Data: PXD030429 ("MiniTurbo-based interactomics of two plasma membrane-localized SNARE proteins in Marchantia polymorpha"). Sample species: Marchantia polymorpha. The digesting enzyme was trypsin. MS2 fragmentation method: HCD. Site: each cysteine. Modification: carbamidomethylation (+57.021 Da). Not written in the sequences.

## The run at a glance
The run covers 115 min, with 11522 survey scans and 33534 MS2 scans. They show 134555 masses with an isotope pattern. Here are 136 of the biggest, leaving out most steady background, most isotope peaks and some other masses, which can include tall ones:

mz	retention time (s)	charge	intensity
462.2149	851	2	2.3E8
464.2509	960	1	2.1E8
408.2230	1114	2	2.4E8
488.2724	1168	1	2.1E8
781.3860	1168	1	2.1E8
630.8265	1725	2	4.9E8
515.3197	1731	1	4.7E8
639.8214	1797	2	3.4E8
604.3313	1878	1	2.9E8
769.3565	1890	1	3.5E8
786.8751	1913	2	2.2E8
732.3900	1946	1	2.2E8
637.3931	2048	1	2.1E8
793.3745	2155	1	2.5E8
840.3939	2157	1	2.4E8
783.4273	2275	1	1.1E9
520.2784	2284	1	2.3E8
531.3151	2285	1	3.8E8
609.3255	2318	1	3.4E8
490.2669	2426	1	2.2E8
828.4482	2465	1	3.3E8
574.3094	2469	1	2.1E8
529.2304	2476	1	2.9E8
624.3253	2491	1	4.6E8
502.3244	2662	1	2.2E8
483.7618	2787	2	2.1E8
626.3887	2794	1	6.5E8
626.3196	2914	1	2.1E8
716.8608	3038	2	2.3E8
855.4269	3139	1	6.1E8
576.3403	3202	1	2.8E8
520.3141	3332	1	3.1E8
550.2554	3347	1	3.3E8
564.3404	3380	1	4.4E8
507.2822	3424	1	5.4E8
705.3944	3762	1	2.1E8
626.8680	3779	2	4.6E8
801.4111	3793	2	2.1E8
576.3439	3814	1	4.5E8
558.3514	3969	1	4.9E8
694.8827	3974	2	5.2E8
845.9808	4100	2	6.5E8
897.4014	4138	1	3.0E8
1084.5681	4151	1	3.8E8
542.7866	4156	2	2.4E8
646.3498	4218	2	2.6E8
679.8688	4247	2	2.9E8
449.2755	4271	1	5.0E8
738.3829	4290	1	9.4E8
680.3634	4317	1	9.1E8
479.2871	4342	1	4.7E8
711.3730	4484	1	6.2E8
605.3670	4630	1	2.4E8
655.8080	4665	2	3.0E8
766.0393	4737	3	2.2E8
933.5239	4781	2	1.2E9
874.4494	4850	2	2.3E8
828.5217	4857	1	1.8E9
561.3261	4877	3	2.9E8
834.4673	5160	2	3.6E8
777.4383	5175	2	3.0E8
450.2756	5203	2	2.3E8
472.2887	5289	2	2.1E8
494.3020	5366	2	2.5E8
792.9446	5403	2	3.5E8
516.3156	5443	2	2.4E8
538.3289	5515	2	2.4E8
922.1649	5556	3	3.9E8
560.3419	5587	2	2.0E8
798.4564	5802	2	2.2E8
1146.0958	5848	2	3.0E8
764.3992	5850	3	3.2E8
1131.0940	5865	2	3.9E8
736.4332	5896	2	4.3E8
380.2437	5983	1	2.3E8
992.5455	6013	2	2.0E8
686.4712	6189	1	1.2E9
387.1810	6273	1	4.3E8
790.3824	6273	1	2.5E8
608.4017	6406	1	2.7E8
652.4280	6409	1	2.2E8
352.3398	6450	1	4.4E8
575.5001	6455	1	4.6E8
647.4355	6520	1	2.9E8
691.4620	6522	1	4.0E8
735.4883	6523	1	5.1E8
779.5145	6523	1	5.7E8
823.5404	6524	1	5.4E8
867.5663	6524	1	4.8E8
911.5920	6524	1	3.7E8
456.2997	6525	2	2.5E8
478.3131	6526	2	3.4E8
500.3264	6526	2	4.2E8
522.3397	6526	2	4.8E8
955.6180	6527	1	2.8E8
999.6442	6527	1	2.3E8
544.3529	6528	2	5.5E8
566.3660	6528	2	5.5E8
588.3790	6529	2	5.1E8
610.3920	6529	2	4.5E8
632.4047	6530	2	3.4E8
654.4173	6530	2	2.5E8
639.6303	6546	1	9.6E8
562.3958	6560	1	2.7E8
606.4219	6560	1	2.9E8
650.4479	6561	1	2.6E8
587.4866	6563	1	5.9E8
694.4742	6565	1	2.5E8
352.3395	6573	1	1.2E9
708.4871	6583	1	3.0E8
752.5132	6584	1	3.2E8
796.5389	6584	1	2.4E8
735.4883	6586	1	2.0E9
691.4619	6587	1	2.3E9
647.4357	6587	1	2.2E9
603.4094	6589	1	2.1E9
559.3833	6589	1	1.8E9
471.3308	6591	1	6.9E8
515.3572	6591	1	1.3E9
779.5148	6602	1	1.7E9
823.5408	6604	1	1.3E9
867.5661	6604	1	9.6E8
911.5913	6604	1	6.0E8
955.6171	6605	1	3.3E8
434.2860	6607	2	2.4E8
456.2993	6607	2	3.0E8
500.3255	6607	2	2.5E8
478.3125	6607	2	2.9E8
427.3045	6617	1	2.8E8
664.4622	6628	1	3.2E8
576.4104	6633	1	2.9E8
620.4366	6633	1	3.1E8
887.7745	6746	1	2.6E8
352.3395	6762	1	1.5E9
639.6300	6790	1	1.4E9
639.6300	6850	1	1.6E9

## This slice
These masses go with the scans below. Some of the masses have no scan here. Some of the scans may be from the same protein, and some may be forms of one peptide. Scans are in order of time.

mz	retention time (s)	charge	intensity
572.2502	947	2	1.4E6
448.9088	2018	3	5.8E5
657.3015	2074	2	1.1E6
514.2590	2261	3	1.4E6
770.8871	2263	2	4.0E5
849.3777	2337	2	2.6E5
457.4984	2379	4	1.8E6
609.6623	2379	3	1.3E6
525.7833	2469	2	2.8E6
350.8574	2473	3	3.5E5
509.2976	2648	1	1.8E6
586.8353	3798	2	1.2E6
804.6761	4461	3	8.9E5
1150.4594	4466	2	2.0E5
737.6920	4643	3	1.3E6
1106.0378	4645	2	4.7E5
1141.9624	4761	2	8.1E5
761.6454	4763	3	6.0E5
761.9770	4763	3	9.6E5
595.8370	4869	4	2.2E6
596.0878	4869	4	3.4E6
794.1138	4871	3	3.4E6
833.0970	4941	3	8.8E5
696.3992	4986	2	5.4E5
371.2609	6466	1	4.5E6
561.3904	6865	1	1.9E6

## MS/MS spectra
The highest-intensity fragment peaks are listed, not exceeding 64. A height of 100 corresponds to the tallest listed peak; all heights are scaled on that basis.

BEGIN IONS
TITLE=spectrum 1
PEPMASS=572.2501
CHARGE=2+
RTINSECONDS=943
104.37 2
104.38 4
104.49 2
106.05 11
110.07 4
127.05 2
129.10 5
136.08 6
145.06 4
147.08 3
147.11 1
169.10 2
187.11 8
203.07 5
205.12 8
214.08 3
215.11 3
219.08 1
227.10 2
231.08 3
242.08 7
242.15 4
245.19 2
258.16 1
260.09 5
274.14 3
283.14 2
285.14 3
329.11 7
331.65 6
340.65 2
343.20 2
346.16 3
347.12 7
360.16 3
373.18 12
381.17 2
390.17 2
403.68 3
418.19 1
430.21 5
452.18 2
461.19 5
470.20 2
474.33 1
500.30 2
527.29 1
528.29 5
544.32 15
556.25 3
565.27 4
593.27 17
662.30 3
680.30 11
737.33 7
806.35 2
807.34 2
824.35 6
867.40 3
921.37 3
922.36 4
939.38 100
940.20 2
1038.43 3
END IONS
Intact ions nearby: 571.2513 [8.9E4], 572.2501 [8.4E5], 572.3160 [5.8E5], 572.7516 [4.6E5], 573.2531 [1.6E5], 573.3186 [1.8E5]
What it could be:
  RTDGYSGSDVS, near certain
From: Vesicle-fusing ATPase (MARPO_0064s0038, A0A2R6WR71)
Ion assignments: {"106.05": "y(1)", "127.05": "int. SG-H2O", "136.08": "imm Y", "145.06": "int. SG", "187.11": "y(2)-H2O", "203.07": "int. SD", "205.12": "y(2)", "215.11": "int. DV", "242.08": "int. GSD-H2O", "258.16": "b(2)", "260.09": "int. GSD", "331.65": "b(6)-H2O²⁺", "340.65": "b(6)²⁺", "347.12": "int. SGSD", "360.16": "b(7)-H2O²⁺", "373.18": "b(3)", "403.68": "b(8)-H2O²⁺", "430.21": "b(4)", "461.19": "b(9)-H2O²⁺", "470.20": "b(9)²⁺", "565.27": "a(5)", "593.27": "b(5)", "662.30": "b(6)-H2O", "680.30": "b(6)", "737.33": "b(7)", "806.35": "b(8)-H2O", "807.34": "b(8)-NH3", "824.35": "b(8)", "921.37": "b(9)-H2O", "922.36": "b(9)-NH3", "939.38": "b(9)", "1038.43": "b(10)"}

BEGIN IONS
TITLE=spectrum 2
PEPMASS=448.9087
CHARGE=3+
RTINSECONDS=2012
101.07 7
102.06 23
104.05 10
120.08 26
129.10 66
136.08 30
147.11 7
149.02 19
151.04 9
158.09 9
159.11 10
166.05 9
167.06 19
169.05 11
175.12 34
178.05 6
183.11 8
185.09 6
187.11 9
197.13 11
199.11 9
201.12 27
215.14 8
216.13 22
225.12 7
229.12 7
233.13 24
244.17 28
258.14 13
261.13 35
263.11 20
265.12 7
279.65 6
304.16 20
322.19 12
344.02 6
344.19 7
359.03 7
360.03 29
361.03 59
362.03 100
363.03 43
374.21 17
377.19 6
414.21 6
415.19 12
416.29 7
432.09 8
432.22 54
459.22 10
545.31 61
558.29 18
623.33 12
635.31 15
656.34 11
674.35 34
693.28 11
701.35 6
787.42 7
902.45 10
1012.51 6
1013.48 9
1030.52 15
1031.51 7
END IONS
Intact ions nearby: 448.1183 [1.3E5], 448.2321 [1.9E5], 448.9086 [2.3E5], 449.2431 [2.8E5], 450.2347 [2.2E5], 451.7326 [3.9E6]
What it could be:
  VSKQDLEIQER, near certain
From: Vesicle-fusing ATPase (MARPO_0064s0038, A0A2R6WR71)
Ion assignments: {"101.07": "imm Q", "102.06": "imm E", "158.09": "y(1)-NH3", "159.11": "a(2)", "175.12": "y(1)", "187.11": "b(2)", "279.65": "b(5)²⁺", "304.16": "y(2)", "344.19": "int. SKQ", "414.21": "y(3)-H2O", "415.19": "y(3)-NH3", "432.22": "y(3)", "459.22": "int. SKQD", "545.31": "y(4)", "558.29": "b(5)", "623.33": "y(10)²⁺", "656.34": "y(5)-H2O", "674.35": "y(5)", "787.42": "y(6)", "902.45": "y(7)", "1012.51": "y(8)-H2O", "1013.48": "y(8)-NH3", "1030.52": "y(8)"}

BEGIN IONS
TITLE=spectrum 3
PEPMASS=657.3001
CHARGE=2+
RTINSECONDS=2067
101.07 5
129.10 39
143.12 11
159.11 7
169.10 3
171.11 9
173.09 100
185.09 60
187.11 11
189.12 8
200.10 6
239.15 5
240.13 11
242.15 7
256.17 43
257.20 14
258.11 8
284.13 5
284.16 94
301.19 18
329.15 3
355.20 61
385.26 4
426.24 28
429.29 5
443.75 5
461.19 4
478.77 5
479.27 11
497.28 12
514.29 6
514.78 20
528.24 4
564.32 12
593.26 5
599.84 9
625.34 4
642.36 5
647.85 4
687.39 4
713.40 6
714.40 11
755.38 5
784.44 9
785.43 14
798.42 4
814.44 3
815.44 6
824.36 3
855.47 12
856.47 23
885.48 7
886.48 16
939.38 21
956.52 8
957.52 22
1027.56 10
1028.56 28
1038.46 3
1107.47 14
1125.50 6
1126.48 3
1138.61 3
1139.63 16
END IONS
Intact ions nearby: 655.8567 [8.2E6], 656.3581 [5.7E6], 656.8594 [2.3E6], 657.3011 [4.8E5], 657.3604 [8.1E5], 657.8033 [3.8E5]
Relative to scan 1, this peptide measures about 170.10 Da heavier. Shared peaks include that scan's b(5), b(8) and b(9).
What it could be:
  RTDGYSGSDVSVA, likely
From: Vesicle-fusing ATPase (MARPO_0064s0038, A0A2R6WR71), if the peptide is right
Ion assignments: {"171.11": "y(2)-H2O", "189.12": "y(2)", "461.19": "b(9)-H2O²⁺", "593.26": "b(5)", "824.36": "b(8)", "939.38": "b(9)", "1038.46": "b(10)", "1107.47": "b(11)-H2O", "1125.50": "b(11)"}

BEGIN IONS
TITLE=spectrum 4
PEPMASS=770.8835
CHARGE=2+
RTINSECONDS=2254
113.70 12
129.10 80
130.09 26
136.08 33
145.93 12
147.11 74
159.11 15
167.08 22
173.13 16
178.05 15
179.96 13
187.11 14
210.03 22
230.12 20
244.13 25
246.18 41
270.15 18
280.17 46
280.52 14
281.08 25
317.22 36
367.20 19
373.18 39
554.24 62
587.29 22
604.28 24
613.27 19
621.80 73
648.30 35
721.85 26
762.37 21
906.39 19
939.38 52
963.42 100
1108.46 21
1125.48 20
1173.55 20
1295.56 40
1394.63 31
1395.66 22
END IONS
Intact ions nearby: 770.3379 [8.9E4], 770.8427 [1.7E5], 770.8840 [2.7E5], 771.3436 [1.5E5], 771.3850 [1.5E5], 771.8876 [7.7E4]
What it could be:
  RTDGYSGSDVSVAVK, very likely
From: Vesicle-fusing ATPase (MARPO_0064s0038, A0A2R6WR71)
Ion assignments: {"129.10": "y(1)-H2O", "130.09": "y(1)-NH3", "136.08": "imm Y", "147.11": "y(1)", "159.11": "int. VS-CO", "187.11": "int. VS", "246.18": "y(2)", "317.22": "y(3)", "373.18": "b(3)", "554.24": "b(11)-H2O²⁺", "648.30": "b(13)²⁺", "762.37": "p-NH3²⁺", "939.38": "b(9)", "1108.46": "b(11)-NH3", "1125.48": "b(11)"}

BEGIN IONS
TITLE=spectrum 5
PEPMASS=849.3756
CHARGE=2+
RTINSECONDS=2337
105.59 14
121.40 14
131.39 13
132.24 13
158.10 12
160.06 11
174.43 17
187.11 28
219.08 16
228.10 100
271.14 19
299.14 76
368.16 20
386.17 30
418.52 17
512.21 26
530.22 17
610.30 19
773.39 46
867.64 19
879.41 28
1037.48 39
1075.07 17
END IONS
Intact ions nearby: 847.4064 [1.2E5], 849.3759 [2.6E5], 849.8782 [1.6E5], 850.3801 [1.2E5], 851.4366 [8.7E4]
What it could be:
  [Acetyl]-ANASSGMSASDECKLK, very likely
From: ADF-H domain-containing protein (AXG93_773s1160, A0A176W9W4)
Ion assignments: {"219.08": "int. MS", "228.10": "b(2)", "271.14": "a(3)", "299.14": "b(3)", "368.16": "b(4)-H2O", "386.17": "b(4)", "512.21": "b(6)-H2O", "530.22": "b(6)", "879.41": "y(7)", "1037.48": "y(9)"}

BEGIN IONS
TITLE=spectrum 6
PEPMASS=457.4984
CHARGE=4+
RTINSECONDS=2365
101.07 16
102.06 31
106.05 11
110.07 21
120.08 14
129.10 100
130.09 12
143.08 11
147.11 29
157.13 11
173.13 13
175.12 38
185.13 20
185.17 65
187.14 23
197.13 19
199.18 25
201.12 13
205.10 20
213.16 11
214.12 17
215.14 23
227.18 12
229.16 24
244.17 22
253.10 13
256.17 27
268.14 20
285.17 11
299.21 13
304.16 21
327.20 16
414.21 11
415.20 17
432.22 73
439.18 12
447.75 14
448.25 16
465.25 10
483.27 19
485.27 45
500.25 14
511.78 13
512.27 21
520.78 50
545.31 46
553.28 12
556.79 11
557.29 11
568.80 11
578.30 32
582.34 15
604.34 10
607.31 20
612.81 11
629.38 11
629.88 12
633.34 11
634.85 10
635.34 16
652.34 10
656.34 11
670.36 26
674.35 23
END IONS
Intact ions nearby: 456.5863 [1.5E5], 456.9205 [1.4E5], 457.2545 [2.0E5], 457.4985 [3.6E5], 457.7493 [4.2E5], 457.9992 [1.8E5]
Relative to scan 2, this peptide measures about 482.26 Da heavier. Recurring here: that scan's y(1), y(2), y(3), y(4) and y(5). Shifted by that mass, divided by the ion's charge: scan 2's b(5)²⁺ to 520.78 (b(9)²⁺ here).
What it could be:
  QRPTVSKQDLEIQER, near certain
From: Vesicle-fusing ATPase (MARPO_0064s0038, A0A2R6WR71)
Ion assignments: {"101.07": "a(1)", "102.06": "imm E", "175.12": "y(1)", "268.14": "b(2)-NH3", "285.17": "b(2)", "304.16": "y(2)", "414.21": "y(3)-H2O", "415.20": "y(3)-NH3", "432.22": "y(3)", "465.25": "b(4)-H2O", "483.27": "b(4)", "511.78": "b(9)-H2O²⁺", "512.27": "b(9)-NH3²⁺", "520.78": "b(9)²⁺", "545.31": "y(4)", "568.80": "b(10)-NH3²⁺", "582.34": "b(5)", "633.34": "b(11)-NH3²⁺", "652.34": "b(6)-NH3", "656.34": "y(5)-H2O", "674.35": "y(5)"}

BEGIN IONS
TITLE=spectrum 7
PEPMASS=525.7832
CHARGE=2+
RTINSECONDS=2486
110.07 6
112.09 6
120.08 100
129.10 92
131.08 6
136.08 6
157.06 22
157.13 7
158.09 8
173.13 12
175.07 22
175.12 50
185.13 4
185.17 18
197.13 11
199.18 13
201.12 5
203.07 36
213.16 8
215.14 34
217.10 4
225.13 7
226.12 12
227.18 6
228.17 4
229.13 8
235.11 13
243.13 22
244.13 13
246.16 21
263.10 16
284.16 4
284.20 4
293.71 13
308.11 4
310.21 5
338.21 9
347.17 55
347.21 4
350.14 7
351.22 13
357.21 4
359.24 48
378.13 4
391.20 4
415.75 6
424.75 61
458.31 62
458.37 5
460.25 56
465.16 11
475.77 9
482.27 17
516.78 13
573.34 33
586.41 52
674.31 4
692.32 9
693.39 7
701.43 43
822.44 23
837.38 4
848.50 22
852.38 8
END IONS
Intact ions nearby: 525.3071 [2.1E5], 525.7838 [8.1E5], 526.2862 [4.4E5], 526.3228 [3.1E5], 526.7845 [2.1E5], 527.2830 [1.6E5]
What it could be:
  SDFDKVIAR, near certain
From: Vesicle-fusing ATPase (MARPO_0064s0038, A0A2R6WR71)
Ion assignments: {"112.09": "imm R-NH3", "120.08": "imm F", "157.13": "int. IA-CO", "158.09": "y(1)-NH3", "175.07": "a(2)", "175.12": "y(1)", "185.13": "int. IA", "185.17": "int. VI-CO", "203.07": "b(2)", "213.16": "int. VI", "228.17": "int. KV", "229.13": "y(2)-NH3", "235.11": "int. DF-CO", "244.13": "int. DK", "246.16": "y(2)", "263.10": "int. DF", "284.20": "int. VIA", "293.71": "y(5)²⁺", "350.14": "b(3)", "351.22": "y(6)²⁺", "359.24": "y(3)", "378.13": "int. DFD", "391.20": "int. FDK", "415.75": "y(7)-H2O²⁺", "424.75": "y(7)²⁺", "458.31": "y(4)", "465.16": "b(4)", "482.27": "y(8)²⁺", "516.78": "p-H2O²⁺", "586.41": "y(5)", "674.31": "b(6)-H2O", "692.32": "b(6)", "701.43": "y(6)", "848.50": "y(7)"}

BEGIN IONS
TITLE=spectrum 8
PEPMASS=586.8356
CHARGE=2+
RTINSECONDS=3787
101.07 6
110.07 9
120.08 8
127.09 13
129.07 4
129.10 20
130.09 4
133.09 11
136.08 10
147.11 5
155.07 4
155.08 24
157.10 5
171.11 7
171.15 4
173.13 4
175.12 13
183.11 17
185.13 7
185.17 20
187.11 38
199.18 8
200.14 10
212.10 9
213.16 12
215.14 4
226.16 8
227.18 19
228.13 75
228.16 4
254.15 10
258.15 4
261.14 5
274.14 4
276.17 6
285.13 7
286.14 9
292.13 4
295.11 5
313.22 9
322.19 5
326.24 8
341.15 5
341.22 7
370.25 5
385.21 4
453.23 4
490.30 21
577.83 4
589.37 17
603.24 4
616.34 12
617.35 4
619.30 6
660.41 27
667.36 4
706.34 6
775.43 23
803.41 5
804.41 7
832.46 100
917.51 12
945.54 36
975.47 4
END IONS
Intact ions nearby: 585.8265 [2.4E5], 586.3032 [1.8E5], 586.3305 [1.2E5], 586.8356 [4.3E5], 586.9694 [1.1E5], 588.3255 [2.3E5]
What it could be:
  AGVLGDAVTITR, near certain
From: Large ribosomal subunit protein eL22 (AXG93_1520s1030, A0A176VGD8)
Ion assignments: {"101.07": "a(2)", "129.07": "b(2)", "129.10": "int. GV-CO", "157.10": "int. GV", "171.11": "int. LG", "175.12": "y(1)", "185.17": "int. VL-CO", "200.14": "a(3)", "213.16": "int. VL", "215.14": "int. TI", "228.13": "b(3)", "276.17": "y(2)", "286.14": "int. LGD", "313.22": "a(4)", "341.22": "b(4)", "385.21": "int. VLGD", "490.30": "y(4)", "577.83": "p-H2O²⁺", "589.37": "y(5)", "660.41": "y(6)", "775.43": "y(7)", "832.46": "y(8)", "945.54": "y(9)"}

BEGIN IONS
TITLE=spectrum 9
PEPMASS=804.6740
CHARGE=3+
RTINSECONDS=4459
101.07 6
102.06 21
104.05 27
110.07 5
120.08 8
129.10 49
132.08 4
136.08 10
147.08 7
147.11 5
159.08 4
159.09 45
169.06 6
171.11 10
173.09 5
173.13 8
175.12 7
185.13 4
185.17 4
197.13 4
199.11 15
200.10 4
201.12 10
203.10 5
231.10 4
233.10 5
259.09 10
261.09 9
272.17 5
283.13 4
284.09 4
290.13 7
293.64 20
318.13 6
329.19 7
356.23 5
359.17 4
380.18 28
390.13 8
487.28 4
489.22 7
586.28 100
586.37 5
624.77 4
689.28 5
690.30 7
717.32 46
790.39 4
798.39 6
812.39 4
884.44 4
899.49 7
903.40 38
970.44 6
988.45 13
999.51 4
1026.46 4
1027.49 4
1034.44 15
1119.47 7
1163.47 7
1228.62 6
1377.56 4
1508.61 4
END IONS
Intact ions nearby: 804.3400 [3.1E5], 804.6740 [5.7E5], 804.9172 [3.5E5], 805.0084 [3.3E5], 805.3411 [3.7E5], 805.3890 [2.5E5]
What it could be:
  KVQMENNGSMEEMWMPCGPR selected as M+1, near certain
From: Vesicle-fusing ATPase (MARPO_0064s0038, A0A2R6WR71)
Ion assignments: {"101.07": "imm Q", "102.06": "imm E", "104.05": "imm M", "159.09": "imm W", "175.12": "y(1)", "231.10": "int. EE-CO", "233.10": "int. ME-CO", "259.09": "int. EE", "261.09": "int. ME", "272.17": "y(2)", "290.13": "int. MW-CO", "293.64": "y(5)²⁺", "318.13": "int. MW", "329.19": "y(3)", "356.23": "b(3)", "359.17": "y(6)²⁺", "390.13": "int. MEE", "487.28": "b(4)", "489.22": "y(4)", "586.28": "y(5)", "624.77": "b(11)²⁺", "689.28": "b(12)²⁺", "717.32": "y(6)", "903.40": "y(7)", "970.44": "b(9)-H2O", "988.45": "b(9)", "1034.44": "y(8)", "1163.47": "y(9)", "1377.56": "b(12)", "1508.61": "b(13)"}

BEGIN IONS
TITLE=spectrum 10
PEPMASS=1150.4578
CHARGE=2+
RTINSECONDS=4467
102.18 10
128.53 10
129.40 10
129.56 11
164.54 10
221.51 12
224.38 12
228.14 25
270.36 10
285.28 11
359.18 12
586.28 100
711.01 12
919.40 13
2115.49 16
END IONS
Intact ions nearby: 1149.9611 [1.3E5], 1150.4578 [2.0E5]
What it could be:
  VQMENNGSMEEMWM[Oxidation]PCGPR selected as M+1, long shot
  VQMENNGSMEEM[Oxidation]WMPCGPR selected as M+1, long shot
  VQMENNGSM[Oxidation]EEMWMPCGPR selected as M+1, long shot
From: Vesicle-fusing ATPase (MARPO_0064s0038, A0A2R6WR71), if the peptide is right
Ion assignments, assuming the first: {"228.14": "b(2)", "359.18": "b(3)", "586.28": "y(5)", "919.40": "y(7)"}

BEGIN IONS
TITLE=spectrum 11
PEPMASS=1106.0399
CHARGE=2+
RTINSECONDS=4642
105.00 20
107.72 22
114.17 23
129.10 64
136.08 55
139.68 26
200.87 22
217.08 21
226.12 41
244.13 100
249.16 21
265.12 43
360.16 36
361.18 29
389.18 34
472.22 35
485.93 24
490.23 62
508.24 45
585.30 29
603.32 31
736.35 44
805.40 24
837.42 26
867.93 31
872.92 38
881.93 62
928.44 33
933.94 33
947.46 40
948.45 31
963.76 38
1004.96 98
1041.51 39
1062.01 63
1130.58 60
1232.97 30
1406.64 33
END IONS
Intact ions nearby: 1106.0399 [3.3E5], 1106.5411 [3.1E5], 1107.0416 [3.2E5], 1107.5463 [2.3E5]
What it could be:
  AATYTIDCGKPVEDKIMDIA, very likely
From: Large ribosomal subunit protein eL22 (AXG93_1520s1030, A0A176VGD8)
Ion assignments: {"136.08": "imm Y", "226.12": "b(3)-H2O", "244.13": "b(3)", "265.12": "int. TY", "389.18": "b(4)-H2O", "490.23": "b(5)-H2O", "508.24": "b(5)", "603.32": "b(6)-H2O", "736.35": "b(7)", "805.40": "y(7)", "872.92": "b(16)-H2O²⁺", "881.93": "b(16)²⁺", "947.46": "b(17)²⁺", "1004.96": "b(18)²⁺", "1062.01": "y(19)-NH3²⁺", "1130.58": "y(10)", "1406.64": "b(13)"}

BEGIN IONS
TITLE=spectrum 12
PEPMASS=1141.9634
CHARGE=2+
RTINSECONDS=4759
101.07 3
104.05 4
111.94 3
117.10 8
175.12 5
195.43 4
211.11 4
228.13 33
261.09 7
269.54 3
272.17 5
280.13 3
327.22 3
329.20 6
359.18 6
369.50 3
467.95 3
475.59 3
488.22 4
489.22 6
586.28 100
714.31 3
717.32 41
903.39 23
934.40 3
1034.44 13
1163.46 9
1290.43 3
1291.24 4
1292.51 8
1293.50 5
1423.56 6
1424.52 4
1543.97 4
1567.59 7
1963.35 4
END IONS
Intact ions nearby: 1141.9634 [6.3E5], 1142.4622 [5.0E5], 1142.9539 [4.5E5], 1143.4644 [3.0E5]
What it could be:
  VQMENNGSMEEMWMPCGPR, near certain
From: Vesicle-fusing ATPase (MARPO_0064s0038, A0A2R6WR71)
Ion assignments: {"101.07": "imm Q", "104.05": "imm M", "175.12": "y(1)", "211.11": "b(2)-NH3", "228.13": "b(2)", "261.09": "int. ME", "272.17": "y(2)", "329.20": "y(3)", "359.18": "b(3)", "488.22": "b(4)", "489.22": "y(4)", "586.28": "y(5)", "717.32": "y(6)", "903.39": "y(7)", "1034.44": "y(8)", "1163.46": "y(9)", "1292.51": "y(10)", "1423.56": "y(11)"}

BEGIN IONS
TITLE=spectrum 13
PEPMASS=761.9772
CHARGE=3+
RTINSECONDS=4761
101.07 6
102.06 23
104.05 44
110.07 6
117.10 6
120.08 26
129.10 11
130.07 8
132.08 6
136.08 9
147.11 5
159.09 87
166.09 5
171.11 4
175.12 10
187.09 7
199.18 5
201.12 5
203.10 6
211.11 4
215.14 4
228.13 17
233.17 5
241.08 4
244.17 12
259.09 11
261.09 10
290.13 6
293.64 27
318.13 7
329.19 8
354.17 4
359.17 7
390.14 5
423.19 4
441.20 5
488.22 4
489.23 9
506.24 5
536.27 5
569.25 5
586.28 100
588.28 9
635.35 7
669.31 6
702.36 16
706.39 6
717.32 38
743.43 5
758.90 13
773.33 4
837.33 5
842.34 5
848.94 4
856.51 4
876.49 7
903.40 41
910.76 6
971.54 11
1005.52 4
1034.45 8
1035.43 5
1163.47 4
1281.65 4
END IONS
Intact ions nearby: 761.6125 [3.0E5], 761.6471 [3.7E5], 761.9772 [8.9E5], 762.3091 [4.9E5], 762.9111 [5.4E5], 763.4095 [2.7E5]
What it could be:
  VQMENNGSMEEMWMPCGPR selected as M+1, near certain
From: Vesicle-fusing ATPase (MARPO_0064s0038, A0A2R6WR71)
Ion assignments: {"101.07": "imm Q", "102.06": "imm E", "104.05": "imm M", "159.09": "imm W", "175.12": "y(1)", "211.11": "b(2)-NH3", "228.13": "b(2)", "241.08": "int. EE-H2O", "259.09": "int. EE", "261.09": "int. ME", "290.13": "int. MW-CO", "293.64": "y(5)²⁺", "318.13": "int. MW", "329.19": "y(3)", "359.17": "y(6)²⁺", "390.14": "int. MEE", "488.22": "b(4)", "489.23": "y(4)", "569.25": "y(5)-NH3", "586.28": "y(5)", "717.32": "y(6)", "773.33": "b(7)", "842.34": "b(8)-H2O", "903.40": "y(7)", "1034.45": "y(8)", "1163.47": "y(9)"}

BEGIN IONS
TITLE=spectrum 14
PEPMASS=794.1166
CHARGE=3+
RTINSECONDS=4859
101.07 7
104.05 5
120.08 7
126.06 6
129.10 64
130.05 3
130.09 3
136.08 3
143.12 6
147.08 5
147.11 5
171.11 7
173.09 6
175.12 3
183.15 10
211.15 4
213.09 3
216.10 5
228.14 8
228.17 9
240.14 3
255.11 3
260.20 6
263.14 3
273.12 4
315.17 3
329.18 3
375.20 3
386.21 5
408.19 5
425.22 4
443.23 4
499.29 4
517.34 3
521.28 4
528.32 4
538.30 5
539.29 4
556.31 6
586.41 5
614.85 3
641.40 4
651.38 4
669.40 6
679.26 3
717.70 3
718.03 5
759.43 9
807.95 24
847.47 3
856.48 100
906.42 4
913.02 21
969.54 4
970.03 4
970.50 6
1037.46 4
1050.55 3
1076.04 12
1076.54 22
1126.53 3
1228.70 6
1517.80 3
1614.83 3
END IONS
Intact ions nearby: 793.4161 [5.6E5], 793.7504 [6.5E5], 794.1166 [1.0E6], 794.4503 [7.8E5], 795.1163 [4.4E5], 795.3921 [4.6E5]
What it could be:
  GLGSQILPPPIEKSDFDKVIAR, near certain
From: Vesicle-fusing ATPase (MARPO_0064s0038, A0A2R6WR71)
Ion assignments: {"101.07": "imm Q", "120.08": "imm F", "143.12": "a(2)", "171.11": "b(2)", "175.12": "y(1)", "183.15": "int. LP-CO", "211.15": "int. LP", "216.10": "int. SQ", "228.14": "b(3)", "228.17": "int. KV", "255.11": "int. GSQ-H2O", "273.12": "int. GSQ", "315.17": "b(4)", "329.18": "int. SQI", "386.21": "int. LGSQ", "425.22": "b(5)-H2O", "443.23": "b(5)", "528.32": "a(6)", "538.30": "b(6)-H2O", "556.31": "b(6)", "586.41": "y(5)", "641.40": "a(7)", "651.38": "b(7)-H2O", "669.40": "b(7)", "759.43": "y(13)²⁺", "807.95": "y(14)²⁺", "847.47": "y(15)-H2O²⁺", "856.48": "y(15)²⁺", "913.02": "y(16)²⁺", "1050.55": "y(9)"}

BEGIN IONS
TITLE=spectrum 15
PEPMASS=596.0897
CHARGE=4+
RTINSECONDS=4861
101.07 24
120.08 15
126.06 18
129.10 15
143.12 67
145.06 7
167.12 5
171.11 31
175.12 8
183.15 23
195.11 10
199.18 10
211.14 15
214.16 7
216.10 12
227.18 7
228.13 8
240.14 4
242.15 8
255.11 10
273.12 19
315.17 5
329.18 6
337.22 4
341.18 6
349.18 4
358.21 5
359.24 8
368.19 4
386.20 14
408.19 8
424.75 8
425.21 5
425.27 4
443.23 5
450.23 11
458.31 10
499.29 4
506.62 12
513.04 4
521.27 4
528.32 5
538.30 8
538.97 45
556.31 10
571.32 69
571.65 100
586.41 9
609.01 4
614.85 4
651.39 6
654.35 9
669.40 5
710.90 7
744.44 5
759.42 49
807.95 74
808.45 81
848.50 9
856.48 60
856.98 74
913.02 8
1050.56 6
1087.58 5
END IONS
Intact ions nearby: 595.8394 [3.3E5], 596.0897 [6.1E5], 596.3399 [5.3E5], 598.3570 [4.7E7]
What it could be:
  GLGSQILPPPIEKSDFDKVIAR selected as M+1, near certain
From: Vesicle-fusing ATPase (MARPO_0064s0038, A0A2R6WR71)
Ion assignments: {"101.07": "imm Q", "120.08": "imm F", "143.12": "a(2)", "145.06": "int. GS", "167.12": "int. PP-CO", "171.11": "b(2)", "175.12": "y(1)", "183.15": "int. LP-CO", "195.11": "int. PP", "199.18": "int. IL-CO", "211.14": "int. LP", "214.16": "int. QI-CO", "216.10": "int. SQ", "227.18": "int. IL", "228.13": "b(3)", "242.15": "int. QI", "255.11": "int. GSQ-H2O", "273.12": "int. GSQ", "315.17": "b(4)", "329.18": "int. SQI", "359.24": "y(3)", "386.20": "int. LGSQ", "424.75": "y(7)²⁺", "443.23": "b(5)", "458.31": "y(4)", "506.62": "y(13)³⁺", "528.32": "a(6)", "538.30": "b(6)-H2O", "538.97": "y(14)³⁺", "556.31": "b(6)", "571.32": "y(15)³⁺", "571.65": "y(15)³⁺+i", "586.41": "y(5)", "609.01": "y(16)³⁺", "651.39": "b(7)-H2O", "654.35": "y(11)²⁺", "669.40": "b(7)", "710.90": "y(12)²⁺", "759.42": "y(13)²⁺", "807.95": "y(14)²⁺", "808.45": "y(14)²⁺+i", "848.50": "y(7)", "856.48": "y(15)²⁺", "856.98": "y(15)²⁺+i", "913.02": "y(16)²⁺", "1050.56": "y(9)"}

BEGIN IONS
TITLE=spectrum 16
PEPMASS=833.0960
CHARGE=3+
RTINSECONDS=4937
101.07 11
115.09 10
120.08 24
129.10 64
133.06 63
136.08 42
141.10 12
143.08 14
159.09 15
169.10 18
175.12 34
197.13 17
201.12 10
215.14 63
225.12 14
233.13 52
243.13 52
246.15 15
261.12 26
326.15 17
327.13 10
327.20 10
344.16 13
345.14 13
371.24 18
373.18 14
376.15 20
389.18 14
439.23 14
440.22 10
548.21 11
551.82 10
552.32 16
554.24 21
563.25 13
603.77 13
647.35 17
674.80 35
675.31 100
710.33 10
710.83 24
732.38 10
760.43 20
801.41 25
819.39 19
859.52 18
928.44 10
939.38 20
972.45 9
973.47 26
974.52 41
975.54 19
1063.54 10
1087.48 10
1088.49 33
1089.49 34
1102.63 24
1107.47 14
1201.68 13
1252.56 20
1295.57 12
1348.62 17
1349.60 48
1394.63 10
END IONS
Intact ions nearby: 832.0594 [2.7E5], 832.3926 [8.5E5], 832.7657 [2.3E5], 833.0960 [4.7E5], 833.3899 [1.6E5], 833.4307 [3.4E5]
What it could be:
  RTDGYSGSDVSVAVKDVLFEPVR selected as M+1, near certain
From: Vesicle-fusing ATPase (MARPO_0064s0038, A0A2R6WR71)
Ion assignments: {"120.08": "imm F", "136.08": "imm Y", "175.12": "y(1)", "371.24": "y(3)", "373.18": "b(3)", "551.82": "y(9)²⁺", "552.32": "y(9)²⁺+i", "554.24": "b(11)-H2O²⁺", "563.25": "b(11)²⁺", "603.77": "b(12)-H2O²⁺", "647.35": "y(5)", "760.43": "y(6)", "819.39": "b(16)²⁺", "859.52": "y(7)", "939.38": "b(9)", "974.52": "y(8)", "1063.54": "b(20)²⁺", "1102.63": "y(9)", "1107.47": "b(11)-H2O", "1201.68": "y(10)", "1295.57": "b(13)", "1394.63": "b(14)"}

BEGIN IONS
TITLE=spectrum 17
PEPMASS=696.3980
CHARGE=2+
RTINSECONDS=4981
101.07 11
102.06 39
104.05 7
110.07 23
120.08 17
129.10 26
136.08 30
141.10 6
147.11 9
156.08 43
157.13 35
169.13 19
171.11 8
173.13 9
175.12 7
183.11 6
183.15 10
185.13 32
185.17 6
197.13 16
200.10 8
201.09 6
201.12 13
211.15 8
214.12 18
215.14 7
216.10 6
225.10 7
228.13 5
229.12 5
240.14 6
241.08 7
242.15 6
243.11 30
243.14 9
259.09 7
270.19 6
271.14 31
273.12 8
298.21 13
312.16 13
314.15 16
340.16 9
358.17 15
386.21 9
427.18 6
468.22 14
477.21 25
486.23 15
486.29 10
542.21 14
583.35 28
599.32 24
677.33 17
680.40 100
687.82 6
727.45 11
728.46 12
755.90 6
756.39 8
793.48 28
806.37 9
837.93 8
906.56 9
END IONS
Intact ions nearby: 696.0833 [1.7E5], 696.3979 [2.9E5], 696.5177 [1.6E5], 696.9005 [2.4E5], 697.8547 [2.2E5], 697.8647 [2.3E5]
What it could be:
  [Carbamyl]-GLGSQILPPPIEK, very likely
From: Vesicle-fusing ATPase (MARPO_0064s0038, A0A2R6WR71)
Ion assignments: {"101.07": "imm Q", "102.06": "imm E", "129.10": "y(1)-H2O", "147.11": "y(1)", "214.12": "b(2)", "271.14": "b(3)", "273.12": "int. GSQ", "340.16": "b(4)-H2O", "358.17": "b(4)", "386.21": "int. LGSQ", "468.22": "b(5)-H2O", "486.23": "b(5)", "486.29": "y(4)", "583.35": "y(5)", "599.32": "b(6)", "680.40": "y(6)", "793.48": "y(7)", "906.56": "y(8)"}

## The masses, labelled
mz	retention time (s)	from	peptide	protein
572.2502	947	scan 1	RTDGYSGSDVS	Vesicle-fusing ATPase (A0A2R6WR71)
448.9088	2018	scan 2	VSKQDLEIQER	Vesicle-fusing ATPase (A0A2R6WR71)
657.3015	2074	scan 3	RTDGYSGSDVSVA (uncertain)	Vesicle-fusing ATPase (A0A2R6WR71), if the peptide is right
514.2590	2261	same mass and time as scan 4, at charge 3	RTDGYSGSDVSVAVK	Vesicle-fusing ATPase (A0A2R6WR71)
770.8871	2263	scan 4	RTDGYSGSDVSVAVK	Vesicle-fusing ATPase (A0A2R6WR71)
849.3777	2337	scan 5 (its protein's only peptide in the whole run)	[Acetyl]-ANASSGMSASDECKLK	ADF-H domain-containing protein (A0A176W9W4) (rests on one peptide)
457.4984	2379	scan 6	QRPTVSKQDLEIQER	Vesicle-fusing ATPase (A0A2R6WR71)
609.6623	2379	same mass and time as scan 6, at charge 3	QRPTVSKQDLEIQER	Vesicle-fusing ATPase (A0A2R6WR71)
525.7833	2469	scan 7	SDFDKVIAR	Vesicle-fusing ATPase (A0A2R6WR71)
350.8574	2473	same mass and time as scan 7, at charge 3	SDFDKVIAR	Vesicle-fusing ATPase (A0A2R6WR71)
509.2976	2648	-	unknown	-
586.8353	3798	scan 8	AGVLGDAVTITR	Large ribosomal subunit protein eL22 (A0A176VGD8)
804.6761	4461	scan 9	KVQMENNGSMEEMWMPCGPR selected as M+1	Vesicle-fusing ATPase (A0A2R6WR71)
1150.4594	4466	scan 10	VQMENNGSMEEMWM[Oxidation]PCGPR selected as M+1 (only a guess)	Vesicle-fusing ATPase (A0A2R6WR71), if the peptide is right
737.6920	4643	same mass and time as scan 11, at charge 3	AATYTIDCGKPVEDKIMDIA	Large ribosomal subunit protein eL22 (A0A176VGD8)
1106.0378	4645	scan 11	AATYTIDCGKPVEDKIMDIA	Large ribosomal subunit protein eL22 (A0A176VGD8)
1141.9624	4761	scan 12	VQMENNGSMEEMWMPCGPR	Vesicle-fusing ATPase (A0A2R6WR71)
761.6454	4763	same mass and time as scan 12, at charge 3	VQMENNGSMEEMWMPCGPR	Vesicle-fusing ATPase (A0A2R6WR71)
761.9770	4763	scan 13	VQMENNGSMEEMWMPCGPR selected as M+1	Vesicle-fusing ATPase (A0A2R6WR71)
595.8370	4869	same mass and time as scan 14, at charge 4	GLGSQILPPPIEKSDFDKVIAR	Vesicle-fusing ATPase (A0A2R6WR71)
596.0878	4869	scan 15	GLGSQILPPPIEKSDFDKVIAR selected as M+1	Vesicle-fusing ATPase (A0A2R6WR71)
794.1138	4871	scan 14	GLGSQILPPPIEKSDFDKVIAR	Vesicle-fusing ATPase (A0A2R6WR71)
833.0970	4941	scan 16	RTDGYSGSDVSVAVKDVLFEPVR selected as M+1	Vesicle-fusing ATPase (A0A2R6WR71)
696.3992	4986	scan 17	[Carbamyl]-GLGSQILPPPIEK	Vesicle-fusing ATPase (A0A2R6WR71)
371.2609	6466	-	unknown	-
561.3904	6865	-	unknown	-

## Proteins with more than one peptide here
- Scans 1, 2, 4, 6, 7, 9, 12, 13, 14, 15, 16 and 17: 10 peptides of Vesicle-fusing ATPase (MARPO_0064s0038, A0A2R6WR71). These scans cover residues 336-358, 368-387 and 403-439 of its 448 residues. Scans 3 and 10 may belong here too.
- Scans 8 and 11: 2 peptides of Large ribosomal subunit protein eL22 (AXG93_1520s1030, A0A176VGD8). These scans cover residues 20-39 and 55-66 of its 129 residues.